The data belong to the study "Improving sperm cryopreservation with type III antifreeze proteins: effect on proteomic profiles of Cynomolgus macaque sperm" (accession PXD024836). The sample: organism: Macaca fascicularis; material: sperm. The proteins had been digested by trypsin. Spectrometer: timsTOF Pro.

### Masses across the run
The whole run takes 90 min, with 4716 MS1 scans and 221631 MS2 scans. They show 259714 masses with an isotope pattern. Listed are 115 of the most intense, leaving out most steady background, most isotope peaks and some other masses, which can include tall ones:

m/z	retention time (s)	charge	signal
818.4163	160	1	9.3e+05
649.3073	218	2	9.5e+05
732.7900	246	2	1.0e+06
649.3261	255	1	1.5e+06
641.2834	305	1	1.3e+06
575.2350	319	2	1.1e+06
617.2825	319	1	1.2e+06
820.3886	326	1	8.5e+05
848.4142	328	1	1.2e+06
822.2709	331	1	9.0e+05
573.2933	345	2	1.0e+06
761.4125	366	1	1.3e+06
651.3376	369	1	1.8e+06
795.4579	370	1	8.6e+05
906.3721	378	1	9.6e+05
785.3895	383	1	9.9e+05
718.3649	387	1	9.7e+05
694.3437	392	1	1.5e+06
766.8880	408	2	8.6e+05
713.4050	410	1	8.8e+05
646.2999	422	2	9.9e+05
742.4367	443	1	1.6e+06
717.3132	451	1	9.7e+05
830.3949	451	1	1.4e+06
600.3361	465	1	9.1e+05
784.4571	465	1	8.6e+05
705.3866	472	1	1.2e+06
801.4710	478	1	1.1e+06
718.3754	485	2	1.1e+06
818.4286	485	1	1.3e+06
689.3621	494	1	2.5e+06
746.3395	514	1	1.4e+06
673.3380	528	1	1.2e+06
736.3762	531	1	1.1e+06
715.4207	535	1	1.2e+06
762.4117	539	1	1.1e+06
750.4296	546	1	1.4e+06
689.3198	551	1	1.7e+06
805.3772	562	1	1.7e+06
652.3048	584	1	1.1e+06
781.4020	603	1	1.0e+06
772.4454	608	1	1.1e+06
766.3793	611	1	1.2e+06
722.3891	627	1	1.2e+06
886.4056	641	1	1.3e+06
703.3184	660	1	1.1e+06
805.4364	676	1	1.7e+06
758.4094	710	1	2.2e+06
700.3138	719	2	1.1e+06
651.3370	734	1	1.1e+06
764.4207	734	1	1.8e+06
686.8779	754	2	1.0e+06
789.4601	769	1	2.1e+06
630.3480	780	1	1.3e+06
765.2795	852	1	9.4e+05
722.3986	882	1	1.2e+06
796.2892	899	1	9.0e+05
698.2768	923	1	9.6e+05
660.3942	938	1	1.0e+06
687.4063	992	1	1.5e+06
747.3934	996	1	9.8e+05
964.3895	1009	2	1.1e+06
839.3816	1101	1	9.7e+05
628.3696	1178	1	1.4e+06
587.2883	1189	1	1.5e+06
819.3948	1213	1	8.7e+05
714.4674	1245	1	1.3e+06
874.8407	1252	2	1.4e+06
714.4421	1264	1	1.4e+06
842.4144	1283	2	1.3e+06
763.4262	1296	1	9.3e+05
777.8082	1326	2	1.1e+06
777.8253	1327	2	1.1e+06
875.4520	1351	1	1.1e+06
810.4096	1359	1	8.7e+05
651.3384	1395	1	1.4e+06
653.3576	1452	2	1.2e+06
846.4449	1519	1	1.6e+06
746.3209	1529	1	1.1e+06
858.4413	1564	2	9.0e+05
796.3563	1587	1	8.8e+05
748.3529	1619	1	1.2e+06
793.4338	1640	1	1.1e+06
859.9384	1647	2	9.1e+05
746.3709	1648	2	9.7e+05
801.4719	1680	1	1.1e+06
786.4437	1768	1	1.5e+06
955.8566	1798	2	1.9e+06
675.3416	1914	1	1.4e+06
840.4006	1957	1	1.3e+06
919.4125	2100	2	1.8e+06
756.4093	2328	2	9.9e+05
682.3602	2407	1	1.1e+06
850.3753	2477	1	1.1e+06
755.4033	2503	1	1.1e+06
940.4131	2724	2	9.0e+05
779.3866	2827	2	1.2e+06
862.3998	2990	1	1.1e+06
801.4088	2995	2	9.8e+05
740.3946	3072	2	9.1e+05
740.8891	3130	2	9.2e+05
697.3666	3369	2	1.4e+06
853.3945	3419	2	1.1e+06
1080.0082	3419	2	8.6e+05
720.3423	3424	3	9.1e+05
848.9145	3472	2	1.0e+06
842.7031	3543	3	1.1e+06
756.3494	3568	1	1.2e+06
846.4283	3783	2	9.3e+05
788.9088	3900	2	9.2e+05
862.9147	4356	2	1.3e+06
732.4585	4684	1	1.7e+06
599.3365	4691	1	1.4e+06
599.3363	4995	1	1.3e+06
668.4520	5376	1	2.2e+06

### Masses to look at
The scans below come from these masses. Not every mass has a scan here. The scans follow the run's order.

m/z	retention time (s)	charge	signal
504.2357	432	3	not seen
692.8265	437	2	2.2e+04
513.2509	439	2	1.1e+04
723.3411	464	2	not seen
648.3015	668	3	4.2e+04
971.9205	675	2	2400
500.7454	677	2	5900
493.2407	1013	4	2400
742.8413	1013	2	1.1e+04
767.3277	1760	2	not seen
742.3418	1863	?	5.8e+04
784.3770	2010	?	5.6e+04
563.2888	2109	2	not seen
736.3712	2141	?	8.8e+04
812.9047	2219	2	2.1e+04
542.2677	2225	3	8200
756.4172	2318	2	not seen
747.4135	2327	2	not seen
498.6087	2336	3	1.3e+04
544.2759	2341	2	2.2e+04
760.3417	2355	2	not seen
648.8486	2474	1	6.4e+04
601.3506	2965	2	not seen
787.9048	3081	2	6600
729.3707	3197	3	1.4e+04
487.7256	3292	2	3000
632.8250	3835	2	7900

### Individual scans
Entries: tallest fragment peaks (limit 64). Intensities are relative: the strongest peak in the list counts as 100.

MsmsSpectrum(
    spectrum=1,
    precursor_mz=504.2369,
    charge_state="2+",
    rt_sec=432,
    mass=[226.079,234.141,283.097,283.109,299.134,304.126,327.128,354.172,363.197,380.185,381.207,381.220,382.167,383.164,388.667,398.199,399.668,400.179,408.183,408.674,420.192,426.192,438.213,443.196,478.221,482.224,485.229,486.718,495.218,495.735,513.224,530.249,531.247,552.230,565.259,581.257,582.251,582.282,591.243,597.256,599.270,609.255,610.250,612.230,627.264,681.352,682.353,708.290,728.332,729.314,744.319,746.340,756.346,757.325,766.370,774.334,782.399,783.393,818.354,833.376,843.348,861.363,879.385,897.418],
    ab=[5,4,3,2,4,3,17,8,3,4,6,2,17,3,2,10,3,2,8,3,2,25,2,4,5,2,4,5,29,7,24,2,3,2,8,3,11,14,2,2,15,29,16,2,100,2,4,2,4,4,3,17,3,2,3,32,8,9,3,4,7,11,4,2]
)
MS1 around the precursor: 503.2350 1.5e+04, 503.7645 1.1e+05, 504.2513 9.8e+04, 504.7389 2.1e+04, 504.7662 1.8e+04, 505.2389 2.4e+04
Top candidate: QD[Dehydrated]TVSNFSK - 75% or anything else - 25%
Peaks accounted for:
b2: 226.079
y2: 234.141
a3: 299.134
b3: 327.128
y3-H2O: 363.197
y3: 381.207
a4: 398.199
b4-H2O: 408.183
b4: 426.192
y4-NH3: 478.221
a5: 485.229
b5-H2O: 495.218
b5: 513.224
y5-NH3: 565.259
y5: 582.282
a6: 599.270
b6-H2O: 609.255
b6-NH3: 610.250
b6: 627.264
y6: 681.352
a7: 746.340
b7: 774.334
y7: 782.399
b8-H2O: 843.348
b8: 861.363

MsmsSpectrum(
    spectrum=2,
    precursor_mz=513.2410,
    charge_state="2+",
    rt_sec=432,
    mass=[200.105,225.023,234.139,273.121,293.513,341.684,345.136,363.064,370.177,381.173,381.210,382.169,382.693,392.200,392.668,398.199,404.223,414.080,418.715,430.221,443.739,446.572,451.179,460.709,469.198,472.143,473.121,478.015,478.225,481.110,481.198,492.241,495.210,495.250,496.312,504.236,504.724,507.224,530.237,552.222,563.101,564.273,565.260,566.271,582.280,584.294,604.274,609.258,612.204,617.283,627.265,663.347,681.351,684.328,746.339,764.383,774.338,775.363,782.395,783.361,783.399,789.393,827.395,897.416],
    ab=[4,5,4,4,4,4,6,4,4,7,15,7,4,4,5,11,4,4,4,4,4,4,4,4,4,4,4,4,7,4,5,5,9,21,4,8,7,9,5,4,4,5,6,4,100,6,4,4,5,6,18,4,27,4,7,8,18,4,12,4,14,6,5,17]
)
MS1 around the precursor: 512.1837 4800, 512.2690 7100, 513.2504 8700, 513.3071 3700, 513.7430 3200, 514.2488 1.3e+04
Top candidate: QDTVSNFSK - 99%
Peaks accounted for:
y2: 234.139
b3: 345.136
y3: 381.210
y7-H2O^2: 382.693
y4-NH3: 478.225
y4: 495.250
prec-H2O^2: 504.236
prec-NH3^2: 504.724
y5-H2O: 564.273
y5-NH3: 565.260
y5: 582.280
b6-H2O: 627.265
y6-H2O: 663.347
y6: 681.351
y7-H2O: 764.383
b7-H2O: 774.338
y7: 782.395
y8: 897.416

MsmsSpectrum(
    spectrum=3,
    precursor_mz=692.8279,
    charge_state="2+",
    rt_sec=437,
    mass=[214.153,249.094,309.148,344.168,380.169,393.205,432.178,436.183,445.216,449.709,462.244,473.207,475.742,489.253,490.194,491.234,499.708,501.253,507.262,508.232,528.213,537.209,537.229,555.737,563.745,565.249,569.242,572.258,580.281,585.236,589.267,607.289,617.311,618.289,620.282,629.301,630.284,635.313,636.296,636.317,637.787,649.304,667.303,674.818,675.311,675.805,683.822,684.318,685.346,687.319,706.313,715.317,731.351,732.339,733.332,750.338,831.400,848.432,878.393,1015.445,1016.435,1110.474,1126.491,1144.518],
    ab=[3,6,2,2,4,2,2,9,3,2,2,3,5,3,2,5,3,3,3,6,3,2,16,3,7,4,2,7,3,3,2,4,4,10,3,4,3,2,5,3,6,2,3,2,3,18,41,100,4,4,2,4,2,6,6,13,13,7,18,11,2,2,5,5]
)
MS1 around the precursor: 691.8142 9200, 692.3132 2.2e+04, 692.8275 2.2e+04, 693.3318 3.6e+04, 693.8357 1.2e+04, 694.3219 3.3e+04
Top candidate: QLQHQNVTC[Carbamidomethyl]EK - 99%
Peaks accounted for:
a2: 214.153
y3: 436.183
b4-H2O: 489.253
int VTC[Carbamidomethyl]E: 490.194
b4: 507.262
y8^2: 508.232
y4: 537.229
y9-NH3^2: 563.745
y9^2: 572.258
b5-H2O: 617.311
b5-NH3: 618.289
y10-NH3^2: 620.282
b5: 635.313
y5: 636.296
prec-H2O^2: 683.822
prec-NH3^2: 684.318
b6-H2O: 731.351
b6-NH3: 732.339
y6: 750.338
b7-NH3: 831.400
b7: 848.432
y7: 878.393
y8: 1015.445
y9-NH3: 1126.491

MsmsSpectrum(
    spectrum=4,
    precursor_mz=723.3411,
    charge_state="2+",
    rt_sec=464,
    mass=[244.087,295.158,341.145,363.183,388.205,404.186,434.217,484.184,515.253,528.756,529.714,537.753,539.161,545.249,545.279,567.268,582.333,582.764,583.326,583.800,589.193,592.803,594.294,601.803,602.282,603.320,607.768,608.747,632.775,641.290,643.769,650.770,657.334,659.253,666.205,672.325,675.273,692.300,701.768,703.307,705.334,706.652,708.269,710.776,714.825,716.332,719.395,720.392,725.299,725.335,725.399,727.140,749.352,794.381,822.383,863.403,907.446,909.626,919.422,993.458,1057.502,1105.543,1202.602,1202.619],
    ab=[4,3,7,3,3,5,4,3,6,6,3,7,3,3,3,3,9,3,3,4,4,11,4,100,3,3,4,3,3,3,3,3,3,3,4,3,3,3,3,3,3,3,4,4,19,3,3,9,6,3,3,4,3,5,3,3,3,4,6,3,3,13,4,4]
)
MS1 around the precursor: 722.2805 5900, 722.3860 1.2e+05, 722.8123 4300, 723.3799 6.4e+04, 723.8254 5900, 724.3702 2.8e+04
Top candidate: NEPPTGMHANLHK - 55% or anything else - 45%
Peaks accounted for:
b2: 244.087
b3: 341.145
y5: 582.333
y11-H2O^2: 592.803
y11^2: 601.803
b12-H2O^2: 641.290
y12-H2O^2: 657.334
prec-NH3^2: 714.825
y6: 719.395
y8: 907.446
y10: 1105.543
y11: 1202.602

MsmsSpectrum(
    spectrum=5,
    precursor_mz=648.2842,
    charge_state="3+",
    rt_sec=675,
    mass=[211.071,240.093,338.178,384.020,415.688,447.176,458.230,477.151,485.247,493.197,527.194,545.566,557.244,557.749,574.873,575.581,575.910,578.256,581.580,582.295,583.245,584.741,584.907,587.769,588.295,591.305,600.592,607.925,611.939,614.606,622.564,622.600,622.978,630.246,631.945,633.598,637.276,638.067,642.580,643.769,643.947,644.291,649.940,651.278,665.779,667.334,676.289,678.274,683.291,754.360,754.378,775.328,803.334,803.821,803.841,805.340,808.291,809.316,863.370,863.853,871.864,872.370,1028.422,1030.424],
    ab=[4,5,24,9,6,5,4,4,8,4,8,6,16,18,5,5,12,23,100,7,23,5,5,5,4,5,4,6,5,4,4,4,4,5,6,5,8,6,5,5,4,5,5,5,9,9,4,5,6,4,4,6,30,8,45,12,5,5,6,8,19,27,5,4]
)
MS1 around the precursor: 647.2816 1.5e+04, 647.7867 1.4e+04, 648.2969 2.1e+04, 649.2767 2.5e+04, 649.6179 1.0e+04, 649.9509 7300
Top candidate: TVHFETDTYRDPSC[Carbamidomethyl]SK - 90%
Peaks accounted for:
b3: 338.178
b7^2: 415.688
b4: 485.247
y9^2: 557.244
y9^2 13C: 557.749
y5: 578.256
y14^3: 581.580
b11^2: 683.291
b13^2: 775.328
y13^2: 803.334
y13^2 13C: 803.841
y14^2: 871.864
y14^2 13C: 872.370

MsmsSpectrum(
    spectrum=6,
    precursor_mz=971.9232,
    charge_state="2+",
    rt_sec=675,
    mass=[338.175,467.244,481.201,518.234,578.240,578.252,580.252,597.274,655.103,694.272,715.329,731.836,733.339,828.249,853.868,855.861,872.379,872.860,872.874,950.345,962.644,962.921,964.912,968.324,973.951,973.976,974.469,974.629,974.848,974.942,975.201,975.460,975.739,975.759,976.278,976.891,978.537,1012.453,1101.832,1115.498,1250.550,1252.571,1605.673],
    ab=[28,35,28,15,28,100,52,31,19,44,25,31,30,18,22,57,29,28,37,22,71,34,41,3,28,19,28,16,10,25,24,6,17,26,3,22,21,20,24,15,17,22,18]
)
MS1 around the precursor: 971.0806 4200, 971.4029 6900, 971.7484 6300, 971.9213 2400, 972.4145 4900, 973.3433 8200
Top candidate: TVHFETDTYRDPSC[Carbamidomethyl]SK - 90%
Peaks accounted for:
b3: 338.175
b4-H2O: 467.244
y4: 481.201
y5: 578.252
b6: 715.329
b12^2: 731.836
prec-H2O^2: 962.921
y8: 1012.453
b10: 1250.550
y13: 1605.673

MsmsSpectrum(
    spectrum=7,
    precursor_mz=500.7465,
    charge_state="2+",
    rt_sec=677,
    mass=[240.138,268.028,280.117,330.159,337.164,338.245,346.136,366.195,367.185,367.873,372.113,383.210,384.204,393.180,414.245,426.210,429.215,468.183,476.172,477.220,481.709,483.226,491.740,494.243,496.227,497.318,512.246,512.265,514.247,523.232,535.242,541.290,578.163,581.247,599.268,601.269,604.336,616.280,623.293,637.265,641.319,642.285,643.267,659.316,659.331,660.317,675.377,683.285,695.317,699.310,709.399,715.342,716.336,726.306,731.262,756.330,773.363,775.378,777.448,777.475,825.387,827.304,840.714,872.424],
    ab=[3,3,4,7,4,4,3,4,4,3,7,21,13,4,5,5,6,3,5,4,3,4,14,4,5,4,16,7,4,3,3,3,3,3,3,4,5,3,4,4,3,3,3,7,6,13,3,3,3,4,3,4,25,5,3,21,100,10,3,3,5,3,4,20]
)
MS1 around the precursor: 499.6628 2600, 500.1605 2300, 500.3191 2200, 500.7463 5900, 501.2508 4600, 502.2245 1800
Top candidate: QVGGFEHAR - 99%
Peaks accounted for:
y5^2: 330.159
y3-NH3: 366.195
y3: 383.210
prec-H2O^2: 491.740
y4-H2O: 494.243
y4: 512.265
b6-NH3: 601.269
y5-H2O: 641.319
y5-NH3: 642.285
y5: 659.331
y6-NH3: 699.310
y6: 716.336
y7-NH3: 756.330
y7: 773.363
y8: 872.424

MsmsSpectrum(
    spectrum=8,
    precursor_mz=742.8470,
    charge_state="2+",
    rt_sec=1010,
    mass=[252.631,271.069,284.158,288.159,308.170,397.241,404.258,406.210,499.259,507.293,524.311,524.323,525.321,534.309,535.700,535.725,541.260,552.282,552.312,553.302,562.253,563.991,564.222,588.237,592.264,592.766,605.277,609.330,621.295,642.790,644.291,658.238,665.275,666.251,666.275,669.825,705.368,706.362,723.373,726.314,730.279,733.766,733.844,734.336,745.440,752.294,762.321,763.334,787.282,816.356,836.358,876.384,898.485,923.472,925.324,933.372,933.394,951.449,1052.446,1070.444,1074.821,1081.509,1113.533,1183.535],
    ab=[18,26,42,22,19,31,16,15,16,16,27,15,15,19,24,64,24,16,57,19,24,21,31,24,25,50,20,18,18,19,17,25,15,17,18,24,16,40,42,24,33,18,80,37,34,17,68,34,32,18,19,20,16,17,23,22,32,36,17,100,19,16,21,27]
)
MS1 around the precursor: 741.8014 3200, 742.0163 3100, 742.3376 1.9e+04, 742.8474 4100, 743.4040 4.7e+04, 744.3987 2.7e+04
Top candidate: SLTLHGNPMEEEK - 99%
Peaks accounted for:
b3-H2O: 284.158
int LHG: 308.170
b4-H2O: 397.241
a5: 524.311
b5-H2O: 534.309
y9^2: 535.725
b5: 552.312
y10^2: 592.264
b11^2: 605.277
b6: 609.330
y11^2: 642.790
y5: 665.275
b7-H2O: 705.368
b7-NH3: 706.362
b7: 723.373
prec-H2O^2: 733.844
prec-NH3^2: 734.336
y6: 762.321
y7: 876.384
a9: 923.472
y8: 933.394
b9: 951.449
y9-H2O: 1052.446
y9: 1070.444
y10: 1183.535

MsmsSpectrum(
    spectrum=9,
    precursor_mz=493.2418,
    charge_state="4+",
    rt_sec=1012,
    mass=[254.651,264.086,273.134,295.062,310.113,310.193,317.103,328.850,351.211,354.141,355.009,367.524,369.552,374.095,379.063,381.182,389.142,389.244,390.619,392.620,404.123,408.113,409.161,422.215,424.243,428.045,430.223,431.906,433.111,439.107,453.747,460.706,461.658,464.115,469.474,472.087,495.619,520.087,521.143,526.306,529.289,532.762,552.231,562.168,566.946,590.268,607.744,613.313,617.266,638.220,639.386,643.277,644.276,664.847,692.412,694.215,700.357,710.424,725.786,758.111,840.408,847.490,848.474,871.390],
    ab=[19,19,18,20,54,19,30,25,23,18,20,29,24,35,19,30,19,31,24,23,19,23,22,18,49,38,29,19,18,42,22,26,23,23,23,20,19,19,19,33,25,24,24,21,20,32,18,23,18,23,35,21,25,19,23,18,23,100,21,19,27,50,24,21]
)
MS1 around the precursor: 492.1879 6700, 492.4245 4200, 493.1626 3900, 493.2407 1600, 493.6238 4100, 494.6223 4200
Top candidate: VGDHYALDDHHALHLTR - 99%
Peaks accounted for:
y4-H2O^2: 254.651
int GDH: 310.113
y8^3: 328.850
y3: 389.244
y7^2: 424.243
y4: 526.306
y14^3: 566.946
y5: 639.386
b6: 643.277
y6-H2O: 692.412
y6: 710.424
y7: 847.490
b8: 871.390

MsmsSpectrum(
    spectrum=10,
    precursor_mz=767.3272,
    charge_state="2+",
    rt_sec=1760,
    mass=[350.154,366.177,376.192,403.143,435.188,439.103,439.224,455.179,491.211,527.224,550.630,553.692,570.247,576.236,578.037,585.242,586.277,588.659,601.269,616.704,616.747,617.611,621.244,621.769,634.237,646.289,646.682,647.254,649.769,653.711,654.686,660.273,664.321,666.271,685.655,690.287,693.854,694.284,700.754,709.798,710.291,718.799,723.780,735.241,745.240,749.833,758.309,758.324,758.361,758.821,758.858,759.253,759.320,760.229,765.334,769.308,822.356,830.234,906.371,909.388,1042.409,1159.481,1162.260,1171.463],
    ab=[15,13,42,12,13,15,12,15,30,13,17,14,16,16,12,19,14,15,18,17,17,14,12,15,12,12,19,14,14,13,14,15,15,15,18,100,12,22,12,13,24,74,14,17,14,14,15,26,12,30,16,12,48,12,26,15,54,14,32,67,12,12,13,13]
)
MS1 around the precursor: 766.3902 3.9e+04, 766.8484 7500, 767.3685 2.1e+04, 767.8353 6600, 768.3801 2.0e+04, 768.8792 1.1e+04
Top candidate: PGPNQMSGHHDSNR - 99%
Peaks accounted for:
b4: 366.177
y3: 376.192
y4: 491.211
y10-NH3^2: 576.236
y12^2: 690.287
b7-H2O: 694.284
y13-H2O^2: 709.798
y13-NH3^2: 710.291
y13^2: 718.799
prec-H2O^2: 758.324
prec-NH3^2: 758.821
prec-NH3^2 13C: 759.320
y6: 765.334
y7: 822.356
b9: 906.371
y8: 909.388

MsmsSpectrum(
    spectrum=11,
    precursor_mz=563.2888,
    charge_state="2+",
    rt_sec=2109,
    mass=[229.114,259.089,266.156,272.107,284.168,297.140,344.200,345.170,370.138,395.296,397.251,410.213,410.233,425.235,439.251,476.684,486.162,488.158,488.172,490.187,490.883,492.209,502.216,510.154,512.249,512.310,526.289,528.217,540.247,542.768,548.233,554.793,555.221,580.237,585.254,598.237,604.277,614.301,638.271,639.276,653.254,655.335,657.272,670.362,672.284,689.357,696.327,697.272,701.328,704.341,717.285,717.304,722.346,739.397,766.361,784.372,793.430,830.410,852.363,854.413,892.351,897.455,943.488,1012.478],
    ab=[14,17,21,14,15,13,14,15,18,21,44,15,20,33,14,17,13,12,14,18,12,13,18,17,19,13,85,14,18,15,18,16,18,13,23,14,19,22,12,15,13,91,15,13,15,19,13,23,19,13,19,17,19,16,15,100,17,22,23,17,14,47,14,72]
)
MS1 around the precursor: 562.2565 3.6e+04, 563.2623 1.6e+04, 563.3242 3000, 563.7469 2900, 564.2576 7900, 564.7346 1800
Top candidate: LDLEEEIHK - 99%
Peaks accounted for:
b2: 229.114
y2-H2O: 266.156
y2: 284.168
y3: 397.251
y4: 526.289
y5: 655.335
y6-H2O: 766.361
y6: 784.372
y7: 897.455
y8: 1012.478

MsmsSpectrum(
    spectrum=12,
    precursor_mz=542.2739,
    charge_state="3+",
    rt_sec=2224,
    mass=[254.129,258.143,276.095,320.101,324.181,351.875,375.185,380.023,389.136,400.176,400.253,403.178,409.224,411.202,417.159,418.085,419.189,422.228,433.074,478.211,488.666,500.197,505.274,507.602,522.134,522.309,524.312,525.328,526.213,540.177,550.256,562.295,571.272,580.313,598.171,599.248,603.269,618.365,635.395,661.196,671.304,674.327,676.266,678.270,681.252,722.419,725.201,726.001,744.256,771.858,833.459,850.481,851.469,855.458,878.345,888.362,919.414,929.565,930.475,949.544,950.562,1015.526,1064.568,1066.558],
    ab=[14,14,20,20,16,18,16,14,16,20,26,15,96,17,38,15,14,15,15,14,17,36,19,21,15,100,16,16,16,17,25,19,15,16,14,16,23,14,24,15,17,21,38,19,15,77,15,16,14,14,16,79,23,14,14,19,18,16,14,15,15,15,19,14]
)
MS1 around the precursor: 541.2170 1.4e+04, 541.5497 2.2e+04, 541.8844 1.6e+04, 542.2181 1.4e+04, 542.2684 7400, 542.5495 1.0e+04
Top candidate: SATDSVDVQSILPHR - 99%
Peaks accounted for:
int TDSV: 403.178
y3: 409.224
y4-NH3: 505.274
y4: 522.309
y5-NH3: 618.365
y5: 635.395
b7: 676.266
y6: 722.419
y7-NH3: 833.459
y7: 850.481
y8: 949.544
y9: 1064.568

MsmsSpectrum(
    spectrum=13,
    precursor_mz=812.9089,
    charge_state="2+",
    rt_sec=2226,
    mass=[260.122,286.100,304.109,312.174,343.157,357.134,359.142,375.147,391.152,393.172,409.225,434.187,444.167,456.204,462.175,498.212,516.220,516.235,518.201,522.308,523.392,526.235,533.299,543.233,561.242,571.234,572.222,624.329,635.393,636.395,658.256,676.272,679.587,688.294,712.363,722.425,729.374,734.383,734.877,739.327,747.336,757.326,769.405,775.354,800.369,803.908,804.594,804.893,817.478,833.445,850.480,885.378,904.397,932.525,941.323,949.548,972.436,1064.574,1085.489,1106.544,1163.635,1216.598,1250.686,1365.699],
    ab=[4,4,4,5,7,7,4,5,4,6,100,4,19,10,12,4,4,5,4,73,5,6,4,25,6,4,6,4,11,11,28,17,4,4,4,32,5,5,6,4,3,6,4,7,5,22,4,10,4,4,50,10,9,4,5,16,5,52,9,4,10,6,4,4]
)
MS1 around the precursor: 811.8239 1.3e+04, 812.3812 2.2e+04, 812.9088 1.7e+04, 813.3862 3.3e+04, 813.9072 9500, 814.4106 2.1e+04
The same neutral mass as scan 12, in a different charge state and at about the same time. Recurring here: that scan's b7, y3, y4, y5, y6, y7, y8 and y9.
Top candidate: SATDSVDVQSILPHR - 99%
Peaks accounted for:
b3: 260.122
int TDS-H2O: 286.100
int TDS: 304.109
y2: 312.174
int DVQ: 343.157
b4-H2O: 357.134
b4: 375.147
y3: 409.225
a5: 434.187
b5-H2O: 444.167
b5: 462.175
y4: 522.308
b6-H2O: 543.233
b6: 561.242
y5: 635.393
b7-H2O: 658.256
b7: 676.272
y6: 722.425
b8-H2O: 757.326
y14^2: 769.405
b8: 775.354
prec-H2O^2: 803.908
y7-NH3: 833.445
y7: 850.480
b9-H2O: 885.378
y8-NH3: 932.525
y8: 949.548
b10-H2O: 972.436
y9: 1064.574
b11-H2O: 1085.489
y10: 1163.635
b12: 1216.598
y11: 1250.686
y12: 1365.699

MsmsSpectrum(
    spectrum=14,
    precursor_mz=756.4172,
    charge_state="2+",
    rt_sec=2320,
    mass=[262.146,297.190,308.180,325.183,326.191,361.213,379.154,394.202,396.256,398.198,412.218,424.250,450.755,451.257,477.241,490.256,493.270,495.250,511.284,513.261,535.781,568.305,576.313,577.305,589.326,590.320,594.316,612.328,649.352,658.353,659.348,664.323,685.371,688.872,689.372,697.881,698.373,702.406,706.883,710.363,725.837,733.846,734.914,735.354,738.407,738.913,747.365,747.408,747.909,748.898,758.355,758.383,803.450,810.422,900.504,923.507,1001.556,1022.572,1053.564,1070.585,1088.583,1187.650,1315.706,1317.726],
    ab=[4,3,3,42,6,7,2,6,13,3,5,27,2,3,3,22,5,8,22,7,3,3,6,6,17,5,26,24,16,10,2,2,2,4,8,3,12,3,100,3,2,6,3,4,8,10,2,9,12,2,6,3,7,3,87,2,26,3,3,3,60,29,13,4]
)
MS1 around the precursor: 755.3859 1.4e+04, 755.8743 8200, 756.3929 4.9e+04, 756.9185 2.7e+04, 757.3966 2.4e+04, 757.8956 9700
Top candidate: VPQVSTPTLVEVSR - 99%
Peaks accounted for:
y2: 262.146
a3: 297.190
b3: 325.183
y3: 361.213
a4: 396.256
b4: 424.250
y8^2: 450.755
y4: 490.256
b5-H2O: 493.270
b5: 511.284
int PQVST: 513.261
y5: 589.326
b6-H2O: 594.316
b6: 612.328
y12-H2O^2: 649.352
y12^2: 658.353
y6-NH3: 685.371
y13-H2O^2: 697.881
y13-NH3^2: 698.373
y6: 702.406
y13^2: 706.883
prec-H2O^2: 747.408
prec-NH3^2: 747.909
y7: 803.450
b8: 810.422
y8: 900.504
b9: 923.507
y9: 1001.556
b10: 1022.572
y10: 1088.583
y11: 1187.650
y12: 1315.706

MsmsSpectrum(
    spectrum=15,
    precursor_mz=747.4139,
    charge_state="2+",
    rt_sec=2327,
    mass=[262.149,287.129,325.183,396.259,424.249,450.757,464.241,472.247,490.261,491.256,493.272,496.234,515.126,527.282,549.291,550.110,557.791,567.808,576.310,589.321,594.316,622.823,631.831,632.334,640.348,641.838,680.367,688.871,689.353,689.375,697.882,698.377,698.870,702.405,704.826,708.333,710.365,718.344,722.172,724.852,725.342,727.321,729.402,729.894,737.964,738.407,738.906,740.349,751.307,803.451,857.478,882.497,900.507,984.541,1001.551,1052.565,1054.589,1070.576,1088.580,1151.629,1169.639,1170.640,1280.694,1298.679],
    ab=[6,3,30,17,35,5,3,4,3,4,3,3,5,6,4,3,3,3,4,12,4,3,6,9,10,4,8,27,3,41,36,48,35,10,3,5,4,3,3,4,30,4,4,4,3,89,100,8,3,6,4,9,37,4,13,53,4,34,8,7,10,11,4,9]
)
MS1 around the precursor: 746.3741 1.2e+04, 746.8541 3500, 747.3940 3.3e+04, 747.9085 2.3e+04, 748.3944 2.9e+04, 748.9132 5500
Against scan 14, the neutral mass is about 18.01 Da lighter. The peaks in common include scan 14's y2, y4, y5, y6, y7, y8, y8^2 and y9. Shifted by that mass, divided by the ion's charge: scan 14's b5 to 493.272, b6 to 594.316, y10 to 1070.576, y11 to 1169.639, y13^2 to 697.882.
Top candidate: VPQVS[Dehydrated]TPTLVEVSR - 90%
Peaks accounted for:
y2: 262.149
b3: 325.183
a4: 396.259
b4: 424.249
y8^2: 450.757
y4-H2O: 472.247
y4: 490.261
b5: 493.272
y10-NH3^2: 527.282
b6-H2O: 576.310
y5: 589.321
b6: 594.316
y12-H2O^2: 640.348
y13-H2O^2: 688.871
y13-NH3^2: 689.375
y13^2: 697.882
y6: 702.405
prec-H2O^2: 738.407
prec-NH3^2: 738.906
y7: 803.451
y8-H2O: 882.497
y8: 900.507
y9-NH3: 984.541
y9: 1001.551
y10-H2O: 1052.565
y10: 1070.576
y11-H2O: 1151.629
y11: 1169.639
y11 13C: 1170.640
y12-NH3: 1280.694

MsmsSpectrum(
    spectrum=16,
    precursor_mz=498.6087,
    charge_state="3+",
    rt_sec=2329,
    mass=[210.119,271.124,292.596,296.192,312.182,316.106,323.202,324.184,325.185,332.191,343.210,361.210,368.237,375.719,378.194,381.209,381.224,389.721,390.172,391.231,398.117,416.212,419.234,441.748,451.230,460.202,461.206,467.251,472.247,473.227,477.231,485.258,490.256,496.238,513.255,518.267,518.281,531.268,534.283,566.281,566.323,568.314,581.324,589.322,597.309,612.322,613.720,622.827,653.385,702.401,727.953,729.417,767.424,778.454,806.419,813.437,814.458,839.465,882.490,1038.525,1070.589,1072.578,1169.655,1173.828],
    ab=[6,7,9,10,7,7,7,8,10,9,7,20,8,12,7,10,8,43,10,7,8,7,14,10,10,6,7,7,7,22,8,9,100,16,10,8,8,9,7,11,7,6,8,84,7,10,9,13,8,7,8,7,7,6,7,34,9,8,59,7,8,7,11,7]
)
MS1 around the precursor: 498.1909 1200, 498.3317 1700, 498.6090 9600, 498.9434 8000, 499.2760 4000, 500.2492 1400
Top candidate: VPQVSTPT[Dehydrated]LVEVSR - 40% or anything else - 60%
Peaks accounted for:
int T[Dehydrated]LV: 296.192
b3: 325.185
y3-H2O: 343.210
y3: 361.210
y8^2: 441.748
y4-H2O: 472.247
y4-NH3: 473.227
y4: 490.256
y5: 589.322
b6: 612.322
y6: 702.401
y7-H2O: 767.424
y8: 882.490
y10: 1070.589
y11: 1169.655

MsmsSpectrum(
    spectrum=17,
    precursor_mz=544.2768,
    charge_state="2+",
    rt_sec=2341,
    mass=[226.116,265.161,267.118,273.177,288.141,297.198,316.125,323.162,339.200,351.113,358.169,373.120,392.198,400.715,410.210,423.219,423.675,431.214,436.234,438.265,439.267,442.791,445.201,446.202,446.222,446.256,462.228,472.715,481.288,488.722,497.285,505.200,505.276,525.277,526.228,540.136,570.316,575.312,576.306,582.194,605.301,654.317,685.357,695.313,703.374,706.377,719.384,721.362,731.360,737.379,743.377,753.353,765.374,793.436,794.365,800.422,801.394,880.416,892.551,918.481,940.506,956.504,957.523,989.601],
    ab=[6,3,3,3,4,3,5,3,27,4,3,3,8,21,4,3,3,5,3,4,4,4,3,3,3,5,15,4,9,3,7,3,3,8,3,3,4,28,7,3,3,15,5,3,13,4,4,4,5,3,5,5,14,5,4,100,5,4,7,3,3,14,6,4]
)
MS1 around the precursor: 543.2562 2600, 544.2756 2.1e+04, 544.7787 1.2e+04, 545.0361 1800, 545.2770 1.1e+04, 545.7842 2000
Top candidate: MGVPQIWEK - 99%
Peaks accounted for:
int PQ: 226.116
b3: 288.141
int WE: 316.125
int PQI: 339.200
y6-NH3^2: 392.198
y6^2: 400.715
int VPQI: 438.265
y3-NH3: 445.201
y3: 462.228
int PQIW: 525.277
y4: 575.312
int PQIWE: 654.317
y5-H2O: 685.357
y5: 703.374
y6: 800.422
y8: 956.504

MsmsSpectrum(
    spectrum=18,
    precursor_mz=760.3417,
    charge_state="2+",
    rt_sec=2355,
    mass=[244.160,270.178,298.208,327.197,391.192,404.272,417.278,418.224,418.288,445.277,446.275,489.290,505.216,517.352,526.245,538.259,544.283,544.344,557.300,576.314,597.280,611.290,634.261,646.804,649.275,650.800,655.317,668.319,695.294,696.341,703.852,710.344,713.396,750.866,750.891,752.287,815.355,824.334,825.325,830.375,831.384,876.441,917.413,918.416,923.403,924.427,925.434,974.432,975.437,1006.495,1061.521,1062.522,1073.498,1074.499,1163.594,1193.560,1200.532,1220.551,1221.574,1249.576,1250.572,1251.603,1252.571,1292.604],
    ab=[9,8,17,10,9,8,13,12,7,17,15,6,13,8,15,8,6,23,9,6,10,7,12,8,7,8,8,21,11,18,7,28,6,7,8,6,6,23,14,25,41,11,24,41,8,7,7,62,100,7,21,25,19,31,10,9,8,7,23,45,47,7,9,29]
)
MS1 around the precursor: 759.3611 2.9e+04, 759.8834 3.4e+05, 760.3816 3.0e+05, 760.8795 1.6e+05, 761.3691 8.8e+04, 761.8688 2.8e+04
Top candidate: PGLEEAVESAC[Carbamidomethyl]AMR - 75% or anything else - 25%
Peaks accounted for:
b5: 526.245
b6: 597.280
y6: 695.294
y7: 824.334
y8: 923.403

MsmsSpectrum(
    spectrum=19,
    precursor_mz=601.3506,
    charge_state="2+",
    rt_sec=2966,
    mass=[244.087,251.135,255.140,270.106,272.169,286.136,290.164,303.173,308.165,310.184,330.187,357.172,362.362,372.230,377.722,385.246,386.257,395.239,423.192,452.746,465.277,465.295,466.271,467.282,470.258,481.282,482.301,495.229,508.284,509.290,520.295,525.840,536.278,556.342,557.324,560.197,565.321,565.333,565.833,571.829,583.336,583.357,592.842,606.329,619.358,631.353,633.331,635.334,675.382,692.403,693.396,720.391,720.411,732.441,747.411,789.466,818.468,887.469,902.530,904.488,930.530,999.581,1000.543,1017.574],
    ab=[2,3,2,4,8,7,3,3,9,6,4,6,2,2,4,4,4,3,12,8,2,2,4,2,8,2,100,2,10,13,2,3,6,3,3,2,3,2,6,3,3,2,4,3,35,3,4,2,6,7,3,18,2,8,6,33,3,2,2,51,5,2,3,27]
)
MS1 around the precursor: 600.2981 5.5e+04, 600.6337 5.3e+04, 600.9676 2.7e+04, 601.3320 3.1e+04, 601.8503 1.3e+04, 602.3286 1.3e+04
Top candidate: ALLDGLHPLPR - 99%
Peaks accounted for:
y2-NH3: 255.140
y2: 272.169
int LDG: 286.136
y5^2: 310.184
y3: 385.246
y7^2: 395.239
int DGLH: 423.192
y8^2: 452.746
y4-NH3: 465.277
b5: 470.258
y4: 482.301
y9^2: 509.290
y10-NH3^2: 557.324
b6-H2O: 565.333
y10^2: 565.833
b6: 583.336
prec-NH3^2: 592.842
y5: 619.358
a7: 692.403
b7: 720.411
y6: 732.441
y7: 789.466
y8-NH3: 887.469
y8: 904.488
b9: 930.530
y9-H2O: 999.581
y9-NH3: 1000.543
y9: 1017.574

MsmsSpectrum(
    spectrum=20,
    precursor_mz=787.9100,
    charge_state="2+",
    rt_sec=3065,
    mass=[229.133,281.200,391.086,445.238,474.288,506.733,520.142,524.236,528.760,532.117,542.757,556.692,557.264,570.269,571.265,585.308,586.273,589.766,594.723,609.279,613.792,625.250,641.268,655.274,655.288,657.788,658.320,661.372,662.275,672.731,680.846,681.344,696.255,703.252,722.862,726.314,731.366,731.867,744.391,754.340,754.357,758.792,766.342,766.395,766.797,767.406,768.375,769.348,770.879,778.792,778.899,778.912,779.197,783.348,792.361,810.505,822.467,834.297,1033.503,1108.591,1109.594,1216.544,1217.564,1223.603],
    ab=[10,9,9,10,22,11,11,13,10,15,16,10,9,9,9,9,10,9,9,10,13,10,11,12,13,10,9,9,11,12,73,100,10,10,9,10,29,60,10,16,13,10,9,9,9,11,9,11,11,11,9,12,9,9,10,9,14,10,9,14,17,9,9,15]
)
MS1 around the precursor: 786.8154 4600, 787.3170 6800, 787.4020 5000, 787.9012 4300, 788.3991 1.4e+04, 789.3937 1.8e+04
Top candidate: ITHDGMVYLADVLK - 99%
Peaks accounted for:
y4: 474.288
b5: 524.236
b6: 655.288
b12^2: 658.320
y12^2: 680.846
y12^2 13C: 681.344
y13-NH3^2: 722.862
y13^2: 731.366
b7: 754.357
prec-H2O^2: 778.912
y10: 1108.591
y10 13C: 1109.594
b11: 1216.544
y11: 1223.603

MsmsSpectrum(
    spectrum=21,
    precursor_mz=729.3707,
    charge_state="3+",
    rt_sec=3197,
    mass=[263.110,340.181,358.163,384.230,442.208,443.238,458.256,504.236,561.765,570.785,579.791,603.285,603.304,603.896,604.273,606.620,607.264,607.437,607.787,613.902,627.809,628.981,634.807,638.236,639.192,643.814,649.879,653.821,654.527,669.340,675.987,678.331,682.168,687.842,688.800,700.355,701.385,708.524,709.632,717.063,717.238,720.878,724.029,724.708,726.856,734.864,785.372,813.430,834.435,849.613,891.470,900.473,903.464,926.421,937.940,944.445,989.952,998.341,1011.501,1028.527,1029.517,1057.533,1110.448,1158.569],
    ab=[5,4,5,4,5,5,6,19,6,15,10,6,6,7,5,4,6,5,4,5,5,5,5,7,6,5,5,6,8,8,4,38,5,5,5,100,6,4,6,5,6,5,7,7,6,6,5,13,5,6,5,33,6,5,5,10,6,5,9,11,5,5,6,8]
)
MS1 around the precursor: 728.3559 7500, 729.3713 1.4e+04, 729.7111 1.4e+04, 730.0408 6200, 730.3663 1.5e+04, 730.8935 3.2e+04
Top candidate: LTDKELEDLTQSLPVGADNK - 90%
Peaks accounted for:
b4: 458.256
y5: 504.236
b10-H2O^2: 570.785
b10^2: 579.791
y6: 603.304
b11^2: 643.814
b12-H2O^2: 678.331
y7: 700.355
y14-H2O^2: 734.864
y8: 813.430
y9: 900.473
b8: 944.445
y10-NH3: 1011.501
y10: 1028.527
b9: 1057.533
b10: 1158.569

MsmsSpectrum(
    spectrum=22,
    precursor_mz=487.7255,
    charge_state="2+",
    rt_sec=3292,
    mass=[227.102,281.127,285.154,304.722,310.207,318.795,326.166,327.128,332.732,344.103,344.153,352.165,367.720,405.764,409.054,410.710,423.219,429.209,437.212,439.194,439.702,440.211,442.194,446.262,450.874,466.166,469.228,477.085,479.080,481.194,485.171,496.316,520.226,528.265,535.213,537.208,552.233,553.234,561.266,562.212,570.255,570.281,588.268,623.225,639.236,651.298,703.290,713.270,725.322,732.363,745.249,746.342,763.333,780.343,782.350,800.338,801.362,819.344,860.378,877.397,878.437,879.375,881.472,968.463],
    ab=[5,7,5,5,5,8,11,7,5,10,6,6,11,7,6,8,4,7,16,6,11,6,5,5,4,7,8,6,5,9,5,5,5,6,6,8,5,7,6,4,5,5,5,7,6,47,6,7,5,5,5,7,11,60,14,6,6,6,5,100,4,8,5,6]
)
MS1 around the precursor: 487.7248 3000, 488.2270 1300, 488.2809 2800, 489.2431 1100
Top candidate: PPEVDFDR - 99%
Peaks accounted for:
int PEV: 326.166
b4: 423.219
y3: 437.212
y7^2: 439.194
b5-H2O: 520.226
y4-NH3: 535.213
y4: 552.233
y5: 651.298
int PEVDFD: 703.290
y6: 780.343
b7: 800.338
y7-NH3: 860.378
y7: 877.397

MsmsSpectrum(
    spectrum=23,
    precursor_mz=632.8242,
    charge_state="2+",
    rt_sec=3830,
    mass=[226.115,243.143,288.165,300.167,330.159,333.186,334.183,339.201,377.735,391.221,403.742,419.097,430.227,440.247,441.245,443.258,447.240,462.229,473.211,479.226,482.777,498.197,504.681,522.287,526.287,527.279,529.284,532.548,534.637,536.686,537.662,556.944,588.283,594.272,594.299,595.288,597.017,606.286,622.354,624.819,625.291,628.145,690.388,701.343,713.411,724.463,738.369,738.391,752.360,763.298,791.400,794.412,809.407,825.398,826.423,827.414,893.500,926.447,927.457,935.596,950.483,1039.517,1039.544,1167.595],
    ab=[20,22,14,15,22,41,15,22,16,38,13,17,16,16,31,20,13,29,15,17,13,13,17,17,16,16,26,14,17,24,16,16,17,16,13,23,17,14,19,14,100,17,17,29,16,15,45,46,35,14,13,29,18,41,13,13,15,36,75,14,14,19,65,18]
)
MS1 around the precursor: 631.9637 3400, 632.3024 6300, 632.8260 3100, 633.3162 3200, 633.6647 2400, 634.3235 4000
Top candidate: PQITSIYEWK - 99%
Peaks accounted for:
b2: 226.115
y2: 333.186
b3: 339.201
int QITS: 430.227
b4: 440.247
y3: 462.229
b5: 527.279
b6-H2O: 622.354
y4: 625.291
y5: 738.391
y6: 825.398
y7: 926.447
y8: 1039.544
y9: 1167.595

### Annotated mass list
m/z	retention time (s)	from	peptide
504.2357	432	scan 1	QD[Dehydrated]TVSNFSK (uncertain)
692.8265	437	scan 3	QLQHQNVTC[Carbamidomethyl]EK
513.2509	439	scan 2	QDTVSNFSK
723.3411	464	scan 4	NEPPTGMHANLHK (uncertain)
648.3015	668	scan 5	TVHFETDTYRDPSC[Carbamidomethyl]SK
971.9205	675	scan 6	TVHFETDTYRDPSC[Carbamidomethyl]SK
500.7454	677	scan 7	QVGGFEHAR
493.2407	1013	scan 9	VGDHYALDDHHALHLTR
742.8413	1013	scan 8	SLTLHGNPMEEEK
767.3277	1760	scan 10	PGPNQMSGHHDSNR
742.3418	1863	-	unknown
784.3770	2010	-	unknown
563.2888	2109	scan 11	LDLEEEIHK
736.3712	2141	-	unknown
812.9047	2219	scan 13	SATDSVDVQSILPHR
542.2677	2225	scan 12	SATDSVDVQSILPHR
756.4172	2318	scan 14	VPQVSTPTLVEVSR
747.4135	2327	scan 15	VPQVS[Dehydrated]TPTLVEVSR
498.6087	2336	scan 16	VPQVSTPT[Dehydrated]LVEVSR (only a guess)
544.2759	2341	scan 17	MGVPQIWEK
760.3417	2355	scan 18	PGLEEAVESAC[Carbamidomethyl]AMR (uncertain)
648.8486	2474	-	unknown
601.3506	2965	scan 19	ALLDGLHPLPR
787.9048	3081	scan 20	ITHDGMVYLADVLK
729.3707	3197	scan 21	LTDKELEDLTQSLPVGADNK
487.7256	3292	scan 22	PPEVDFDR
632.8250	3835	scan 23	PQITSIYEWK